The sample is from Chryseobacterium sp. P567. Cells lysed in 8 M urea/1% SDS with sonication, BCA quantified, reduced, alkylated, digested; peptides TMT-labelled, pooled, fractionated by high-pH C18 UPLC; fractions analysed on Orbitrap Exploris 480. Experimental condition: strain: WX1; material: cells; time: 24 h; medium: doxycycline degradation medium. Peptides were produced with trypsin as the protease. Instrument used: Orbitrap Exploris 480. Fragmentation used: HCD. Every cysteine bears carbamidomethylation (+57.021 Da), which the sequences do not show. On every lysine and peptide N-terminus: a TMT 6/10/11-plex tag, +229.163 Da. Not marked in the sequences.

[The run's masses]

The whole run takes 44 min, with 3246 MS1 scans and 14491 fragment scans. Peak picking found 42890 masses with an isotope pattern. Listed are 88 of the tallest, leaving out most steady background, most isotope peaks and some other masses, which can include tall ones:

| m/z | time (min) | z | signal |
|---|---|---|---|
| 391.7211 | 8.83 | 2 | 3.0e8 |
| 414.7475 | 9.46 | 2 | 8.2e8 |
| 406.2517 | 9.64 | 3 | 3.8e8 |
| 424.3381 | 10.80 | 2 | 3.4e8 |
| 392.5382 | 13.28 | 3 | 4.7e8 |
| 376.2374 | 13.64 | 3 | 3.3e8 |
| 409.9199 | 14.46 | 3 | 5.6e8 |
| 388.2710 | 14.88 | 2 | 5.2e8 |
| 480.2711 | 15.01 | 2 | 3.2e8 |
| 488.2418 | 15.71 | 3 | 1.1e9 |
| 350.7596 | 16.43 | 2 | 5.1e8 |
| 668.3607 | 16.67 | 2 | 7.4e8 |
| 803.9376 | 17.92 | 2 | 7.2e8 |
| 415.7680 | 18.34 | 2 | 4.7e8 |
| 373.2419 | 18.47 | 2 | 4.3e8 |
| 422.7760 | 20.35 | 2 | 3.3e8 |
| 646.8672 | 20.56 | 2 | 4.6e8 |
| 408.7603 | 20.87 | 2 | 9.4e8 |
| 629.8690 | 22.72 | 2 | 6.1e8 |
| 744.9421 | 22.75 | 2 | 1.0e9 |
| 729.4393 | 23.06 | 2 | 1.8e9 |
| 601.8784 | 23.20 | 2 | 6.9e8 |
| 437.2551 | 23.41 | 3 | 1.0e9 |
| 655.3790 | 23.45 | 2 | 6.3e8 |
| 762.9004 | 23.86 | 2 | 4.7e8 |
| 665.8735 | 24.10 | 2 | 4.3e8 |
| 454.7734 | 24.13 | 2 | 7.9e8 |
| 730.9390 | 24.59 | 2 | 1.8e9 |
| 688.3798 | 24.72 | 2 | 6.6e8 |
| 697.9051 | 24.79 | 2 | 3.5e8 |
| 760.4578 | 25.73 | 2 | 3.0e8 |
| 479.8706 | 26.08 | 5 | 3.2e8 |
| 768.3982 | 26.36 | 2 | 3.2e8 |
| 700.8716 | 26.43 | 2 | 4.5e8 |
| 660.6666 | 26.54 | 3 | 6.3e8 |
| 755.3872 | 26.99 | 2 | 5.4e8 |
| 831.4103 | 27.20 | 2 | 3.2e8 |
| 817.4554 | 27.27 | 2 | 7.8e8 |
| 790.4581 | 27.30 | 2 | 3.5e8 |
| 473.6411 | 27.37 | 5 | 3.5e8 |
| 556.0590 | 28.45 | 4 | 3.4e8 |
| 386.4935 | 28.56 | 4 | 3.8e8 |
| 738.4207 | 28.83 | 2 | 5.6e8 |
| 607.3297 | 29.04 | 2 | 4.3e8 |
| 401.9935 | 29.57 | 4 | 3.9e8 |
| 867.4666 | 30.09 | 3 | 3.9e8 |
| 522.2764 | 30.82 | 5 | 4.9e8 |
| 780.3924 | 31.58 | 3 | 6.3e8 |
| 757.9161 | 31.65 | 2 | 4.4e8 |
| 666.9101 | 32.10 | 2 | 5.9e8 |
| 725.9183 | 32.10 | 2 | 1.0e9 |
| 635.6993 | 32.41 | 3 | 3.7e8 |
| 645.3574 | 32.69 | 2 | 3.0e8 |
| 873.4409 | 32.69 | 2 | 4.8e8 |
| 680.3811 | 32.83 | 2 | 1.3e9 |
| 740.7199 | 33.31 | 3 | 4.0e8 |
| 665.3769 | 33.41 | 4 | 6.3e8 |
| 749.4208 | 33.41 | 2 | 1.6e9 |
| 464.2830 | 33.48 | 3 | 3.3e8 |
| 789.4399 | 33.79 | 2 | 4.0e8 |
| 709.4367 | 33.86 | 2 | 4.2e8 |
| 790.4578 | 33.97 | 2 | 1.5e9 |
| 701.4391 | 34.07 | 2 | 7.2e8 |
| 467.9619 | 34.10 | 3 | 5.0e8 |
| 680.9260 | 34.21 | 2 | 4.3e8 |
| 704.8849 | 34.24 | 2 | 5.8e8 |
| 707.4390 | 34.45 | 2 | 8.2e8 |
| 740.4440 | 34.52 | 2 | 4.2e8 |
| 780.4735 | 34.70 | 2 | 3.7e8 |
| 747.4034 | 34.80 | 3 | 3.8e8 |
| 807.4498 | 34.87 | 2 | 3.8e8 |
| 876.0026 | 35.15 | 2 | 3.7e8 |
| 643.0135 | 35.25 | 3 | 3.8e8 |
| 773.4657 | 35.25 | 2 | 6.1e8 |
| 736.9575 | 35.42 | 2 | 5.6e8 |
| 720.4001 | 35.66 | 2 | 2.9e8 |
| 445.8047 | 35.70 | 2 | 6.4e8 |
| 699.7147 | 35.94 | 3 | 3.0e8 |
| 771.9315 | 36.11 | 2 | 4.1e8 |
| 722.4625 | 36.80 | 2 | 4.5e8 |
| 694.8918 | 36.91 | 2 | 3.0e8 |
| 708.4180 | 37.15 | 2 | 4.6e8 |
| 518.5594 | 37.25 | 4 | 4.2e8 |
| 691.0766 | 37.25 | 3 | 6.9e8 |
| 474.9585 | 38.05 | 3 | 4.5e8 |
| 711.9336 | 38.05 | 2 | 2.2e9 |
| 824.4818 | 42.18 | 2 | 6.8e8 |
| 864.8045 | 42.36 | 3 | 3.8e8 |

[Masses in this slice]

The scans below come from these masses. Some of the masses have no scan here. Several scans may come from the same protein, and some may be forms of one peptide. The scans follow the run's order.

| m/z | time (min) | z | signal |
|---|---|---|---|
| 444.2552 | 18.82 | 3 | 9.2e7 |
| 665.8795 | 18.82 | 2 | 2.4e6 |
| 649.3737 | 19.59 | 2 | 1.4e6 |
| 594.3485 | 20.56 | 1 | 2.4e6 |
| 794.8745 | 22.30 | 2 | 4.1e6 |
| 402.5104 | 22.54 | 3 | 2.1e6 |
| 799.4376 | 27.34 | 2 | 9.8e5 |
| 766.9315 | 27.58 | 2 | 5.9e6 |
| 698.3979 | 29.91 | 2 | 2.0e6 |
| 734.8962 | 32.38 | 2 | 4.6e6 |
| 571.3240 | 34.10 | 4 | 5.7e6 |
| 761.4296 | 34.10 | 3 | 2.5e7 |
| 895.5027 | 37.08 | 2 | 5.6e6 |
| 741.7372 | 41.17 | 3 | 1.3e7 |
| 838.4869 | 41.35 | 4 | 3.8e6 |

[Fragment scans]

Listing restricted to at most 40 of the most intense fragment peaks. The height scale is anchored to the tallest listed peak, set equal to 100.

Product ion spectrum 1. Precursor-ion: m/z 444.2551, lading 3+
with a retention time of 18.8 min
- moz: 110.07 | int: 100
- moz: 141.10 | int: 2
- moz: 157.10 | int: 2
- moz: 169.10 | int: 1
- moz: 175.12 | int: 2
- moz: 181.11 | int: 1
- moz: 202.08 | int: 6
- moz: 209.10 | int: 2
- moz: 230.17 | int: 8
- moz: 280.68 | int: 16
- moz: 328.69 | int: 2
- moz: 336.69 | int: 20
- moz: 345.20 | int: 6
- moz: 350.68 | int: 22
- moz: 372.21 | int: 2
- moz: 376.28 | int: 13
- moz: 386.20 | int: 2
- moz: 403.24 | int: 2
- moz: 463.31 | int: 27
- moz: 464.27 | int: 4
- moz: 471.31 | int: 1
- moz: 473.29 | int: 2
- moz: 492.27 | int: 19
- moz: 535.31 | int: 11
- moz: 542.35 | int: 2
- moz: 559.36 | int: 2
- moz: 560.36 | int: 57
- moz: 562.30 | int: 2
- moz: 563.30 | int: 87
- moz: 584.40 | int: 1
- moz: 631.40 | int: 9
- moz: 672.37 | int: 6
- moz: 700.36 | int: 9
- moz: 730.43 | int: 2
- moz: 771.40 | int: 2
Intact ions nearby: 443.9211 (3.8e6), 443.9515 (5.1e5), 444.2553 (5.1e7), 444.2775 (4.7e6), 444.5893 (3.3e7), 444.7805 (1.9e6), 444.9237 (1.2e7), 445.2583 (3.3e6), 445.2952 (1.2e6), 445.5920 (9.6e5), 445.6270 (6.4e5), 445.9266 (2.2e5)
Suggested sequence: DFAHAPSK (secure)
What each peak is: H immonium = 110.07, internal-AP-CO = 141.10, internal-AP = 169.10, internal-AH-CO = 181.11, internal-AH = 209.10, intact tag = 230.17, y3²⁺ = 280.68, b1 = 345.20, b4²⁺ = 350.68, y1 = 376.28, b5²⁺ = 386.20, y2 = 463.31, a2 = 464.27, b2 = 492.27, a3 = 535.31, y3-H2O = 542.35, y3 = 560.36, b3 = 563.30, y4 = 631.40, a4 = 672.37, b4 = 700.36, b5 = 771.40

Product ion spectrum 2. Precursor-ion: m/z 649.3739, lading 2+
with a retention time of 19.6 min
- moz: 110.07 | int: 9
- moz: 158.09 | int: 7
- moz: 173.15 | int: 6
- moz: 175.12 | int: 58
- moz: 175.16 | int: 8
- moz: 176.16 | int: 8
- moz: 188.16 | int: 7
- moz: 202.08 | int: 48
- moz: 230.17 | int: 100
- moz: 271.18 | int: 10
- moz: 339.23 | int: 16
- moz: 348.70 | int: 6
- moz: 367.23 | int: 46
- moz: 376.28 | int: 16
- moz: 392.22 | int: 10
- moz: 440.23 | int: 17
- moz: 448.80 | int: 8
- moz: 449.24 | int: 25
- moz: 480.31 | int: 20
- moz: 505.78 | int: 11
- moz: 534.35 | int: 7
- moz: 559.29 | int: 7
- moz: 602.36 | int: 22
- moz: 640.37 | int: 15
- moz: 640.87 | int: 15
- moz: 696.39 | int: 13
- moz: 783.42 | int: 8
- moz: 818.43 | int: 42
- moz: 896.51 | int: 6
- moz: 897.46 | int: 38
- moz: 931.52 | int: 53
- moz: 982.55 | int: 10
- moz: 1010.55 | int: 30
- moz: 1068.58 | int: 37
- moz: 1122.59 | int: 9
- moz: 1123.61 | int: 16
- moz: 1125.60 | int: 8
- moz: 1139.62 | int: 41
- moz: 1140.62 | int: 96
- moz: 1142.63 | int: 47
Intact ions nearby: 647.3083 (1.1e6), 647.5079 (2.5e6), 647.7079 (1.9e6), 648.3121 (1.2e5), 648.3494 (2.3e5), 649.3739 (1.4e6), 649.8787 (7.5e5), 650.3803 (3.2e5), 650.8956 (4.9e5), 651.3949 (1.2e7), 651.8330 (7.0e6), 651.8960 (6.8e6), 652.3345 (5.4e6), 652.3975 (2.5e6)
Suggested sequence: HISESNLIR (secure)
What each peak is: H immonium = 110.07, y1-NH3 = 158.09, y1 = 175.12, intact tag = 230.17, y2-NH3 = 271.18, a1 = 339.23, b4²⁺ = 348.70, b1 = 367.23, b5²⁺ = 392.22, b6-H2O²⁺ = 440.23, b6²⁺ = 449.24, b2 = 480.31, b7²⁺ = 505.78, y5 = 602.36, precursor-H2O²⁺ = 640.37, precursor-H2O²⁺+i = 640.87, b4 = 696.39, b5 = 783.42, y7 = 818.43, b6 = 897.46, y8 = 931.52, a7 = 982.55, b7 = 1010.55

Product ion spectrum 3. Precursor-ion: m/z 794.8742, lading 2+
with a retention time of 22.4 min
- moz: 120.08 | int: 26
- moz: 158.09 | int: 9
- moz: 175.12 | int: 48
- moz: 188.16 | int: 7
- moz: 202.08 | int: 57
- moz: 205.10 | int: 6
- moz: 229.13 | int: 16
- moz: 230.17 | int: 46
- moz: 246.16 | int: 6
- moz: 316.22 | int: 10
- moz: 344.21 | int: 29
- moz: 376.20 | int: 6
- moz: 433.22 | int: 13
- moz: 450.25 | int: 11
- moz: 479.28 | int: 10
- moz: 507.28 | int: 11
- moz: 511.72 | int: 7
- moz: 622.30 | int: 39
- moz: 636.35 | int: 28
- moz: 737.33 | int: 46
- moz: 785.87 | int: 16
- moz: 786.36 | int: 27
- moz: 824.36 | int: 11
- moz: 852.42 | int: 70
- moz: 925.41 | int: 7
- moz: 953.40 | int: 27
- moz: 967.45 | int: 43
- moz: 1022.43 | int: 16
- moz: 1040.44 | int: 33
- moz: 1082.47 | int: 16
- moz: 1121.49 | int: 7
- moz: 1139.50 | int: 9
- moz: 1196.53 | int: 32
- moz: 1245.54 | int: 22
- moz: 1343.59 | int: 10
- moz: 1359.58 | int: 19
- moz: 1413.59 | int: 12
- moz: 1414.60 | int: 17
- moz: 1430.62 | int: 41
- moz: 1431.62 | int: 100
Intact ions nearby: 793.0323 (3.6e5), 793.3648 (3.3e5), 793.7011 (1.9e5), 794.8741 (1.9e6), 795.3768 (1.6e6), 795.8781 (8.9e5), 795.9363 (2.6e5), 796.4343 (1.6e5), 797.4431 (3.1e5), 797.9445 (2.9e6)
Suggested sequence: NYDN[+0.9840]SESVGFAR (secure)
What each peak is: F immonium = 120.08, y1-NH3 = 158.09, y1 = 175.12, internal-GF = 205.10, y2-NH3 = 229.13, intact tag = 230.17, y2 = 246.16, a1 = 316.22, b1 = 344.21, y3-NH3 = 376.20, y4-NH3 = 433.22, y4 = 450.25, a2 = 479.28, b2 = 507.28, b3 = 622.30, y6 = 636.35, b4 = 737.33, precursor-H2O²⁺ = 785.87, precursor-NH3²⁺ = 786.36, b5 = 824.36, y8 = 852.42, a6 = 925.41, b6 = 953.40, y9 = 967.45, b7-H2O = 1022.43, b7 = 1040.44, y10 = 1082.47, b8-H2O = 1121.49, b8 = 1139.50, b9 = 1196.53, y11 = 1245.54, b10 = 1343.59

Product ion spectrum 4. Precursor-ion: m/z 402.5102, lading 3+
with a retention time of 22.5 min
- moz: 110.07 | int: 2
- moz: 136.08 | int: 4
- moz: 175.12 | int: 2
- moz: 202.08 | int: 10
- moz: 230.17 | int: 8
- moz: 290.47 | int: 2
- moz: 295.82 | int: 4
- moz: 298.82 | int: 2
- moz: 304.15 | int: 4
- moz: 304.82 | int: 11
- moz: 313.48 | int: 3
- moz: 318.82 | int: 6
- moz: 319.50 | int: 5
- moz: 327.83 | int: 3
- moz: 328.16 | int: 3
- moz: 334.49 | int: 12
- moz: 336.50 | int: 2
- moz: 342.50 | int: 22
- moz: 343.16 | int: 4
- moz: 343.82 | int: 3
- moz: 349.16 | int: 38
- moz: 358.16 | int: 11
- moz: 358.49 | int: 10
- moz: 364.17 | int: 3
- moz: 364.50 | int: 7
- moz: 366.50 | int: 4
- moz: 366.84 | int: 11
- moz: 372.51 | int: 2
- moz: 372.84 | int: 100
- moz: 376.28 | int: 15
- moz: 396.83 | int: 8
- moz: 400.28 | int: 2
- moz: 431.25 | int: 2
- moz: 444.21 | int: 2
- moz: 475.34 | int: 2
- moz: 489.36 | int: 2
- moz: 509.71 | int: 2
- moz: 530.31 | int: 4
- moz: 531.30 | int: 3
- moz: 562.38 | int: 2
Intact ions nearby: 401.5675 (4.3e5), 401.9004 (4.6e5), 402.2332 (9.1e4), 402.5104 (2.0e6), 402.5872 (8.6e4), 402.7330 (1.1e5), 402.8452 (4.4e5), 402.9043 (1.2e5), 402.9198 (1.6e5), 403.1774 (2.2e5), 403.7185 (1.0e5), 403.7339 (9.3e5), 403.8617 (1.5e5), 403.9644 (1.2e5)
Suggested sequence: not identified

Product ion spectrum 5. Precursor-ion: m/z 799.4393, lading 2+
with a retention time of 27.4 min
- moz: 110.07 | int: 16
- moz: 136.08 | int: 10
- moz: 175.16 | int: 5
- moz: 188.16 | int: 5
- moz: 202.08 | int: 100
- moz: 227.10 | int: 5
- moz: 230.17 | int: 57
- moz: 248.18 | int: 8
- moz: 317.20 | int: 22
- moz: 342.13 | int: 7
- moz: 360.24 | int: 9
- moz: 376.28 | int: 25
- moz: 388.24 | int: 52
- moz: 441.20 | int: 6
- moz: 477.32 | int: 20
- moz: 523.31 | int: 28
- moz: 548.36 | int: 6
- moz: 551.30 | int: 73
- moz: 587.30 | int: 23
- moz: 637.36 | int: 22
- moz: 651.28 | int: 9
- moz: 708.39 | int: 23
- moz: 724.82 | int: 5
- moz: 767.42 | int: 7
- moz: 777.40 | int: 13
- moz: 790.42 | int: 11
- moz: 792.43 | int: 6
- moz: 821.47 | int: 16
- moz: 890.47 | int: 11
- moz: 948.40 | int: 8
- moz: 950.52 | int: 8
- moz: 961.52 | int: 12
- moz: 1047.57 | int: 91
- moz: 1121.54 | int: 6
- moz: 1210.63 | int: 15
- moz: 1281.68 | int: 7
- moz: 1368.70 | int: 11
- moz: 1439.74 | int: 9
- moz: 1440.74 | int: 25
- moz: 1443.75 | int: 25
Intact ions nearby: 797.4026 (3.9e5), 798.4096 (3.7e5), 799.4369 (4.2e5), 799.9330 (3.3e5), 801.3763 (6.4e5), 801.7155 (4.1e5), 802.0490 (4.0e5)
Suggested sequence: SAYPELACTK (secure)
What each peak is: Y immonium = 136.08, internal-PE = 227.10, intact tag = 230.17, b1 = 317.20, a2 = 360.24, y1 = 376.28, b2 = 388.24, y2 = 477.32, a3 = 523.31, b3 = 551.30, y3 = 637.36, y4 = 708.39, b5 = 777.40, precursor-H2O²⁺ = 790.42, y5 = 821.47, b6 = 890.47, y6 = 950.52, b7 = 961.52, y7 = 1047.57, b8 = 1121.54, y8 = 1210.63, y9 = 1281.68

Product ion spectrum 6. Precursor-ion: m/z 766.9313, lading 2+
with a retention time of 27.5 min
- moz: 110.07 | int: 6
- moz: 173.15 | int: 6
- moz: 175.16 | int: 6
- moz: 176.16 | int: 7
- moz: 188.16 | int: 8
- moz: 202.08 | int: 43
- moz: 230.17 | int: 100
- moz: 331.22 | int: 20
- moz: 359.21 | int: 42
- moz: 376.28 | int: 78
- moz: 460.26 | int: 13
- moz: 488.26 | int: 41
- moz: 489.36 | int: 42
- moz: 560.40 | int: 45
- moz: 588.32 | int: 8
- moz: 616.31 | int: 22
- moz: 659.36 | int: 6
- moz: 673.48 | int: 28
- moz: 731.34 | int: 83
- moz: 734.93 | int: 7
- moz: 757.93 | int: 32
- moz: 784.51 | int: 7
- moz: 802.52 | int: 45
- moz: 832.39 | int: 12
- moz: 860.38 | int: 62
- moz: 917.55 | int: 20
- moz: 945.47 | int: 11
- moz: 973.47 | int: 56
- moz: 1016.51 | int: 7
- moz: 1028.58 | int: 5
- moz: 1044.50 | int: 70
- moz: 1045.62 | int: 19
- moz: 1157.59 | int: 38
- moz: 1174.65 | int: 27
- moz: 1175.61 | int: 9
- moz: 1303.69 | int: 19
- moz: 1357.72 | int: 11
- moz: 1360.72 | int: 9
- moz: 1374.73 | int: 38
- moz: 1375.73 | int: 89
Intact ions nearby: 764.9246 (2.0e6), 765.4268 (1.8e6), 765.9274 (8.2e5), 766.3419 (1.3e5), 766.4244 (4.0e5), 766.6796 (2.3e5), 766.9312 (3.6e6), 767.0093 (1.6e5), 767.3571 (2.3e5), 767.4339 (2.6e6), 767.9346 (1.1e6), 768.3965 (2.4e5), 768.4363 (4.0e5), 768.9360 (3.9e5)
Suggested sequence: EEQDELALK (secure)
What each peak is: intact tag = 230.17, a1 = 331.22, b1 = 359.21, y1 = 376.28, a2 = 460.26, b2 = 488.26, y2 = 489.36, y3 = 560.40, a3 = 588.32, b3 = 616.31, y4 = 673.48, b4 = 731.34, precursor-H2O²⁺ = 757.93, y5-H2O = 784.51, y5 = 802.52, a5 = 832.39, b5 = 860.38, y6 = 917.55, a6 = 945.47, b6 = 973.47, a7 = 1016.51, y7-NH3 = 1028.58, b7 = 1044.50, b8 = 1157.59, y8 = 1174.65

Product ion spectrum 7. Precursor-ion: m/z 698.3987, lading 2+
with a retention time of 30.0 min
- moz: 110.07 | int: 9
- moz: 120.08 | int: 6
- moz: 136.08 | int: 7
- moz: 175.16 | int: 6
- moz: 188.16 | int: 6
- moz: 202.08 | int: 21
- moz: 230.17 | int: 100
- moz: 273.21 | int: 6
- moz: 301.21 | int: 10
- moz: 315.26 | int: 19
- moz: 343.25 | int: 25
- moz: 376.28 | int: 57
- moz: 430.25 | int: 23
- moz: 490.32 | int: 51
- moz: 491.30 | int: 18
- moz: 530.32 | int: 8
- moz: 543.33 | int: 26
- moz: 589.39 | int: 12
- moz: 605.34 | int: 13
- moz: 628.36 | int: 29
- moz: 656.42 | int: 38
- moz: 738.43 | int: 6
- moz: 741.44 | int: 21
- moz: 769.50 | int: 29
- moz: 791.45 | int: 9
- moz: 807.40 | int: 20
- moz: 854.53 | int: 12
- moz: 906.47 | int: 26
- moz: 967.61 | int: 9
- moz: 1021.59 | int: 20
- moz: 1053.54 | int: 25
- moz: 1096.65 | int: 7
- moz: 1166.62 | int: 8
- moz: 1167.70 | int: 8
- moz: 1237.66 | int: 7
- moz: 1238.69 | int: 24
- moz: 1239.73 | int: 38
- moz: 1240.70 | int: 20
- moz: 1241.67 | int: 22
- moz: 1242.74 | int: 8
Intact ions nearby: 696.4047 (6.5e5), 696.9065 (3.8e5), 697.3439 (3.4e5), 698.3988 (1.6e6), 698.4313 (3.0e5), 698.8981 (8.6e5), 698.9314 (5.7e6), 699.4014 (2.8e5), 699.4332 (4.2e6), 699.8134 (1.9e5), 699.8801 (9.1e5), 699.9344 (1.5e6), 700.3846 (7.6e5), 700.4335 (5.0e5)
Suggested sequence: IFVSDDNK (secure)
What each peak is: F immonium = 120.08, intact tag = 230.17, a1 = 315.26, b1 = 343.25, y1 = 376.28, b2 = 490.32, b3 = 589.39, y3 = 605.34, b5 = 791.45, y5 = 807.40, y7 = 1053.54

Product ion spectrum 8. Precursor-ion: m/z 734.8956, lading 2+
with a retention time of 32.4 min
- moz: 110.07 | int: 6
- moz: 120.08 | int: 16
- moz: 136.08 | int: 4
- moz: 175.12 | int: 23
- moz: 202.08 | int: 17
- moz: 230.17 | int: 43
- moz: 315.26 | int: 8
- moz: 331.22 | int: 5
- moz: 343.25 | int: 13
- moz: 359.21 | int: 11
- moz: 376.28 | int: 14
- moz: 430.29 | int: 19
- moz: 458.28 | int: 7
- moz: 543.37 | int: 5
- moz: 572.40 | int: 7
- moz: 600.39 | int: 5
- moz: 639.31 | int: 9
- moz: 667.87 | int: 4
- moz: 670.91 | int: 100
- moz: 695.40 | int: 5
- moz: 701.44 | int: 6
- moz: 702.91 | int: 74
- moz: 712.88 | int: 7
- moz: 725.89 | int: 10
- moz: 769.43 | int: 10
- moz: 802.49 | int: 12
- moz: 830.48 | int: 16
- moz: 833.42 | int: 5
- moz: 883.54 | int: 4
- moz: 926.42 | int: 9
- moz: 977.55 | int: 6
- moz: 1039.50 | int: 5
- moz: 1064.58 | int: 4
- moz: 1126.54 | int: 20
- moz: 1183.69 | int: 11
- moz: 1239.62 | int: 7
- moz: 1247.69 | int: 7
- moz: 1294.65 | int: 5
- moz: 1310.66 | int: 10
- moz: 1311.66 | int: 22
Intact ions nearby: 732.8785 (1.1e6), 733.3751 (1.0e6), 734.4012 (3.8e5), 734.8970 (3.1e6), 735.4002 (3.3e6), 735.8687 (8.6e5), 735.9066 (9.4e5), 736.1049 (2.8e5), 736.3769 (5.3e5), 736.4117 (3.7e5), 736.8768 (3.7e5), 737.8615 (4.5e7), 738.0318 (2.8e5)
Suggested sequence: LSLGTEFSTER (secure)
What each peak is: F immonium = 120.08, y1 = 175.12, intact tag = 230.17, a1 = 315.26, b1 = 343.25, b2 = 430.29, b3 = 543.37, a4 = 572.40, b4 = 600.39, y5 = 639.31, b5 = 701.44, precursor-H2O²⁺ = 725.89, a6 = 802.49, b6 = 830.48, y8 = 926.42, b7 = 977.55, y9 = 1039.50, b8 = 1064.58, y10 = 1126.54

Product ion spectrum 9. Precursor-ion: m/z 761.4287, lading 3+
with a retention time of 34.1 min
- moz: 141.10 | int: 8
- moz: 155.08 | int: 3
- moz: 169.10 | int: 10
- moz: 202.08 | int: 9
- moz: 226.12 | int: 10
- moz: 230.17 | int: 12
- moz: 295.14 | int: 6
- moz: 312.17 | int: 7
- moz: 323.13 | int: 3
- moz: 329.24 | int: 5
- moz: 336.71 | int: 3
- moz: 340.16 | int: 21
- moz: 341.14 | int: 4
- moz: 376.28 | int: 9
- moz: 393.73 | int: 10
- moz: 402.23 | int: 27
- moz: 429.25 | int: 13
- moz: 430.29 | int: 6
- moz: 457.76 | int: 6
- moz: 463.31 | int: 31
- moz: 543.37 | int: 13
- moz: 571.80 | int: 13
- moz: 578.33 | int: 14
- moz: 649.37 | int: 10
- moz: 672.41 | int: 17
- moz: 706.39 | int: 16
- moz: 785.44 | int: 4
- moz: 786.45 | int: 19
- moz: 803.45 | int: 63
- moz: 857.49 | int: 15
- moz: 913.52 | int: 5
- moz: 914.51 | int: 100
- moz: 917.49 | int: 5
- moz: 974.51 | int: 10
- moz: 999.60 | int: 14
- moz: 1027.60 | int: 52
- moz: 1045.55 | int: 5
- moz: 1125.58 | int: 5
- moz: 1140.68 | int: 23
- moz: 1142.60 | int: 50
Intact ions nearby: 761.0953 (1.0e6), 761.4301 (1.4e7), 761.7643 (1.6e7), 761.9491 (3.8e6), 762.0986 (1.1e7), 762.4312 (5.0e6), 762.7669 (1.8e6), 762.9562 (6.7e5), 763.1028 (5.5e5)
Suggested sequence: VTIENAGIIPAGNPGADSK (secure)
What each peak is: internal-PA-CO = 141.10, internal-PG = 155.08, internal-PA = 169.10, internal-PAG = 226.12, intact tag = 230.17, b1 = 329.24, internal-PAGN = 340.16, internal-PGAD = 341.14, y1 = 376.28, y6²⁺ = 402.23, b2 = 430.29, y2 = 463.31, b3 = 543.37, y10²⁺ = 571.80, y3 = 578.33, y4 = 649.37, b4 = 672.41, y5 = 706.39, y6-H2O = 785.44, b5 = 786.45, y6 = 803.45, b6 = 857.49, b7 = 914.51, y7 = 917.49, y8 = 974.51, a8 = 999.60, b8 = 1027.60, y9 = 1045.55, y10-NH3 = 1125.58, b9 = 1140.68, y10 = 1142.60

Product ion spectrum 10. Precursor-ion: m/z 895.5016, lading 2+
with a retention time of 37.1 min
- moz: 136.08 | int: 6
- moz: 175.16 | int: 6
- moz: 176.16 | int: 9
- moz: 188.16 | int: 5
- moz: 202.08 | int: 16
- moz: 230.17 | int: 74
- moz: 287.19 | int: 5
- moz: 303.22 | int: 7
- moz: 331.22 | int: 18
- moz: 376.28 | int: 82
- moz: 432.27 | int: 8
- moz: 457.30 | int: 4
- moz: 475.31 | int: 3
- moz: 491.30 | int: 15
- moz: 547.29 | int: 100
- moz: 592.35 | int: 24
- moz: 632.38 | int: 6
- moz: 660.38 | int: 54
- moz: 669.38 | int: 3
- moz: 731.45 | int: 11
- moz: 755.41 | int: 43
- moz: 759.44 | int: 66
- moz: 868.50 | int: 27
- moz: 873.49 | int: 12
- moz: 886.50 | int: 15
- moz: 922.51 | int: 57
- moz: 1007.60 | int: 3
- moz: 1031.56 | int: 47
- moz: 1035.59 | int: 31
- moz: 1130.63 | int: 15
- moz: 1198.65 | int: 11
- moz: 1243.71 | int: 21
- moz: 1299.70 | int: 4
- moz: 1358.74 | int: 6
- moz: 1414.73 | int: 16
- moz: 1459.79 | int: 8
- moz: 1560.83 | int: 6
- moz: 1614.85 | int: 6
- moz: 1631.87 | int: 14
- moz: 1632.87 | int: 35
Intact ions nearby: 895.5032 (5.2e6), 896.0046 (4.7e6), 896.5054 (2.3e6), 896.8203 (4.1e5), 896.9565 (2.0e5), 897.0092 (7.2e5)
Suggested sequence: TTDLVYIYTDK (secure)
What each peak is: Y immonium = 136.08, intact tag = 230.17, a1 = 303.22, b1 = 331.22, y1 = 376.28, b2 = 432.27, y2 = 491.30, b3 = 547.29, y3 = 592.35, a4 = 632.38, b4 = 660.38, a5 = 731.45, y4 = 755.41, b5 = 759.44, y5 = 868.50, precursor-H2O²⁺ = 886.50, b6 = 922.51, a7 = 1007.60, y6 = 1031.56, b7 = 1035.59, y7 = 1130.63, b8 = 1198.65, y8 = 1243.71, b9 = 1299.70, y9 = 1358.74, b10 = 1414.73, y10 = 1459.79

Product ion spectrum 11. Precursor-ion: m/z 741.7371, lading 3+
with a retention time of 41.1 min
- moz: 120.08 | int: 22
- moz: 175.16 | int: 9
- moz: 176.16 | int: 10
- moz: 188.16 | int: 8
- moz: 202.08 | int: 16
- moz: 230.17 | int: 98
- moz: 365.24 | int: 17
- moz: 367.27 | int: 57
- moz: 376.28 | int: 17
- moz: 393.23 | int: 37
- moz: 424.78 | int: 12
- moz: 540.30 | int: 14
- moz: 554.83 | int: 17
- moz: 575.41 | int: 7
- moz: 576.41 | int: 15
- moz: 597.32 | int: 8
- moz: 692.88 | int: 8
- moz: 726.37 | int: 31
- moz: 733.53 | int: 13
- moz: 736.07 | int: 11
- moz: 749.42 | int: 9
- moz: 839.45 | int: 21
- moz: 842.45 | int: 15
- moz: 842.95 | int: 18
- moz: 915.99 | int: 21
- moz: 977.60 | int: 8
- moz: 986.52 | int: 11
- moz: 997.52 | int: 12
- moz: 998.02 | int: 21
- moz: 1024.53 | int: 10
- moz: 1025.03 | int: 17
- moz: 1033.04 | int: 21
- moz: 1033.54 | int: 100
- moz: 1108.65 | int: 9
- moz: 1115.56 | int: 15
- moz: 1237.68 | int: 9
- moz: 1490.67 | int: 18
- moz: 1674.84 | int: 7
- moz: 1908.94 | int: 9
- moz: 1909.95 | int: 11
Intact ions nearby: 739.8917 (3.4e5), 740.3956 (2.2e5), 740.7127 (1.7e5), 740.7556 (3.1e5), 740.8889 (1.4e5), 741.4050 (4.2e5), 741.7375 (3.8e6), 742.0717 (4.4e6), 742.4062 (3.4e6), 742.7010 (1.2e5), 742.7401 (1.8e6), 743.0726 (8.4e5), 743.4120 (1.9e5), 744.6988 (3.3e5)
Suggested sequence: YFGELFEMEDKK (secure)
What each peak is: F immonium = 120.08, intact tag = 230.17, a1 = 365.24, y2²⁺ = 367.27, y1 = 376.28, b1 = 393.23, y3²⁺ = 424.78, b2 = 540.30, y5²⁺ = 554.83, b3 = 597.32, y7²⁺ = 692.88, b4 = 726.37, y2 = 733.53, precursor-NH3³⁺ = 736.07, y8²⁺ = 749.42, b5 = 839.45, y10²⁺ = 842.45, y10²⁺+i = 842.95, y11²⁺ = 915.99, y4 = 977.60, b6 = 986.52, y5 = 1108.65, b7 = 1115.56, y6 = 1237.68, b10 = 1490.67

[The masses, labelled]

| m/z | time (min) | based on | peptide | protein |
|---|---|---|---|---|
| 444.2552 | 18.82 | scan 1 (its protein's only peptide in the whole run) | DFAHAPSK | Peptidoglycan synthetase (A0AAD1DXH0) (rests on one peptide) |
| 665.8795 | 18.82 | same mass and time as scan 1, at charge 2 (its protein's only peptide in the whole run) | DFAHAPSK | Peptidoglycan synthetase (A0AAD1DXH0) (rests on one peptide) |
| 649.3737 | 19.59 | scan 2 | HISESNLIR | Acetyl-CoA acetyltransferase (A0A0N0ZV48) |
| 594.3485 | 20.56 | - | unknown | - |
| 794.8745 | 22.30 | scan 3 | NYDN[+0.9840]SESVGFAR | WG repeat-containing protein (A0A411DRH0) |
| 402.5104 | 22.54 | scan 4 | unknown | - |
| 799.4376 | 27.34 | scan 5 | SAYPELACTK | beta-N-acetylhexosaminidase (A0A411DLK2) |
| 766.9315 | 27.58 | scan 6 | EEQDELALK | Acetyl-CoA acetyltransferase (A0A0N0ZV48) |
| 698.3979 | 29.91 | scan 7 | IFVSDDNK | beta-N-acetylhexosaminidase (A0A411DLK2) |
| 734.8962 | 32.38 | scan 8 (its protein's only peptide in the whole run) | LSLGTEFSTER | Patatin (A0A411DT57) (rests on one peptide) |
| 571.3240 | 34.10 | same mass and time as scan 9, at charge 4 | VTIENAGIIPAGNPGADSK | beta-N-acetylhexosaminidase (A0A411DLK2) |
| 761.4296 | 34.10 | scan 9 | VTIENAGIIPAGNPGADSK | beta-N-acetylhexosaminidase (A0A411DLK2) |
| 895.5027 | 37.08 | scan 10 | TTDLVYIYTDK | WG repeat-containing protein (A0A411DRH0) |
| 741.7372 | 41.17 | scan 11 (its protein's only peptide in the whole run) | YFGELFEMEDKK | Enoyl-CoA hydratase (A0A411DNW8) (rests on one peptide) |
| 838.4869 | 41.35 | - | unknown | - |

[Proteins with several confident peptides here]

- Scans 2 and 6: 2 peptides of Acetyl-CoA acetyltransferase (AOB46_08315, A0A0N0ZV48, Chryseobacterium indologenes). These scans cover residues 61-69 and 191-199 of its 422 residues.
- Scans 3 and 10: 2 peptides of WG repeat-containing protein (EU348_17940, A0A411DRH0, Chryseobacterium indologenes). These scans cover residues 307-318 and 389-399 of its 509 residues.
- Scans 5, 7 and 9: 3 peptides of beta-N-acetylhexosaminidase (EU348_08710, A0A411DLK2, Chryseobacterium indologenes). These scans cover residues 267-276, 684-691 and 725-743 of its 754 residues.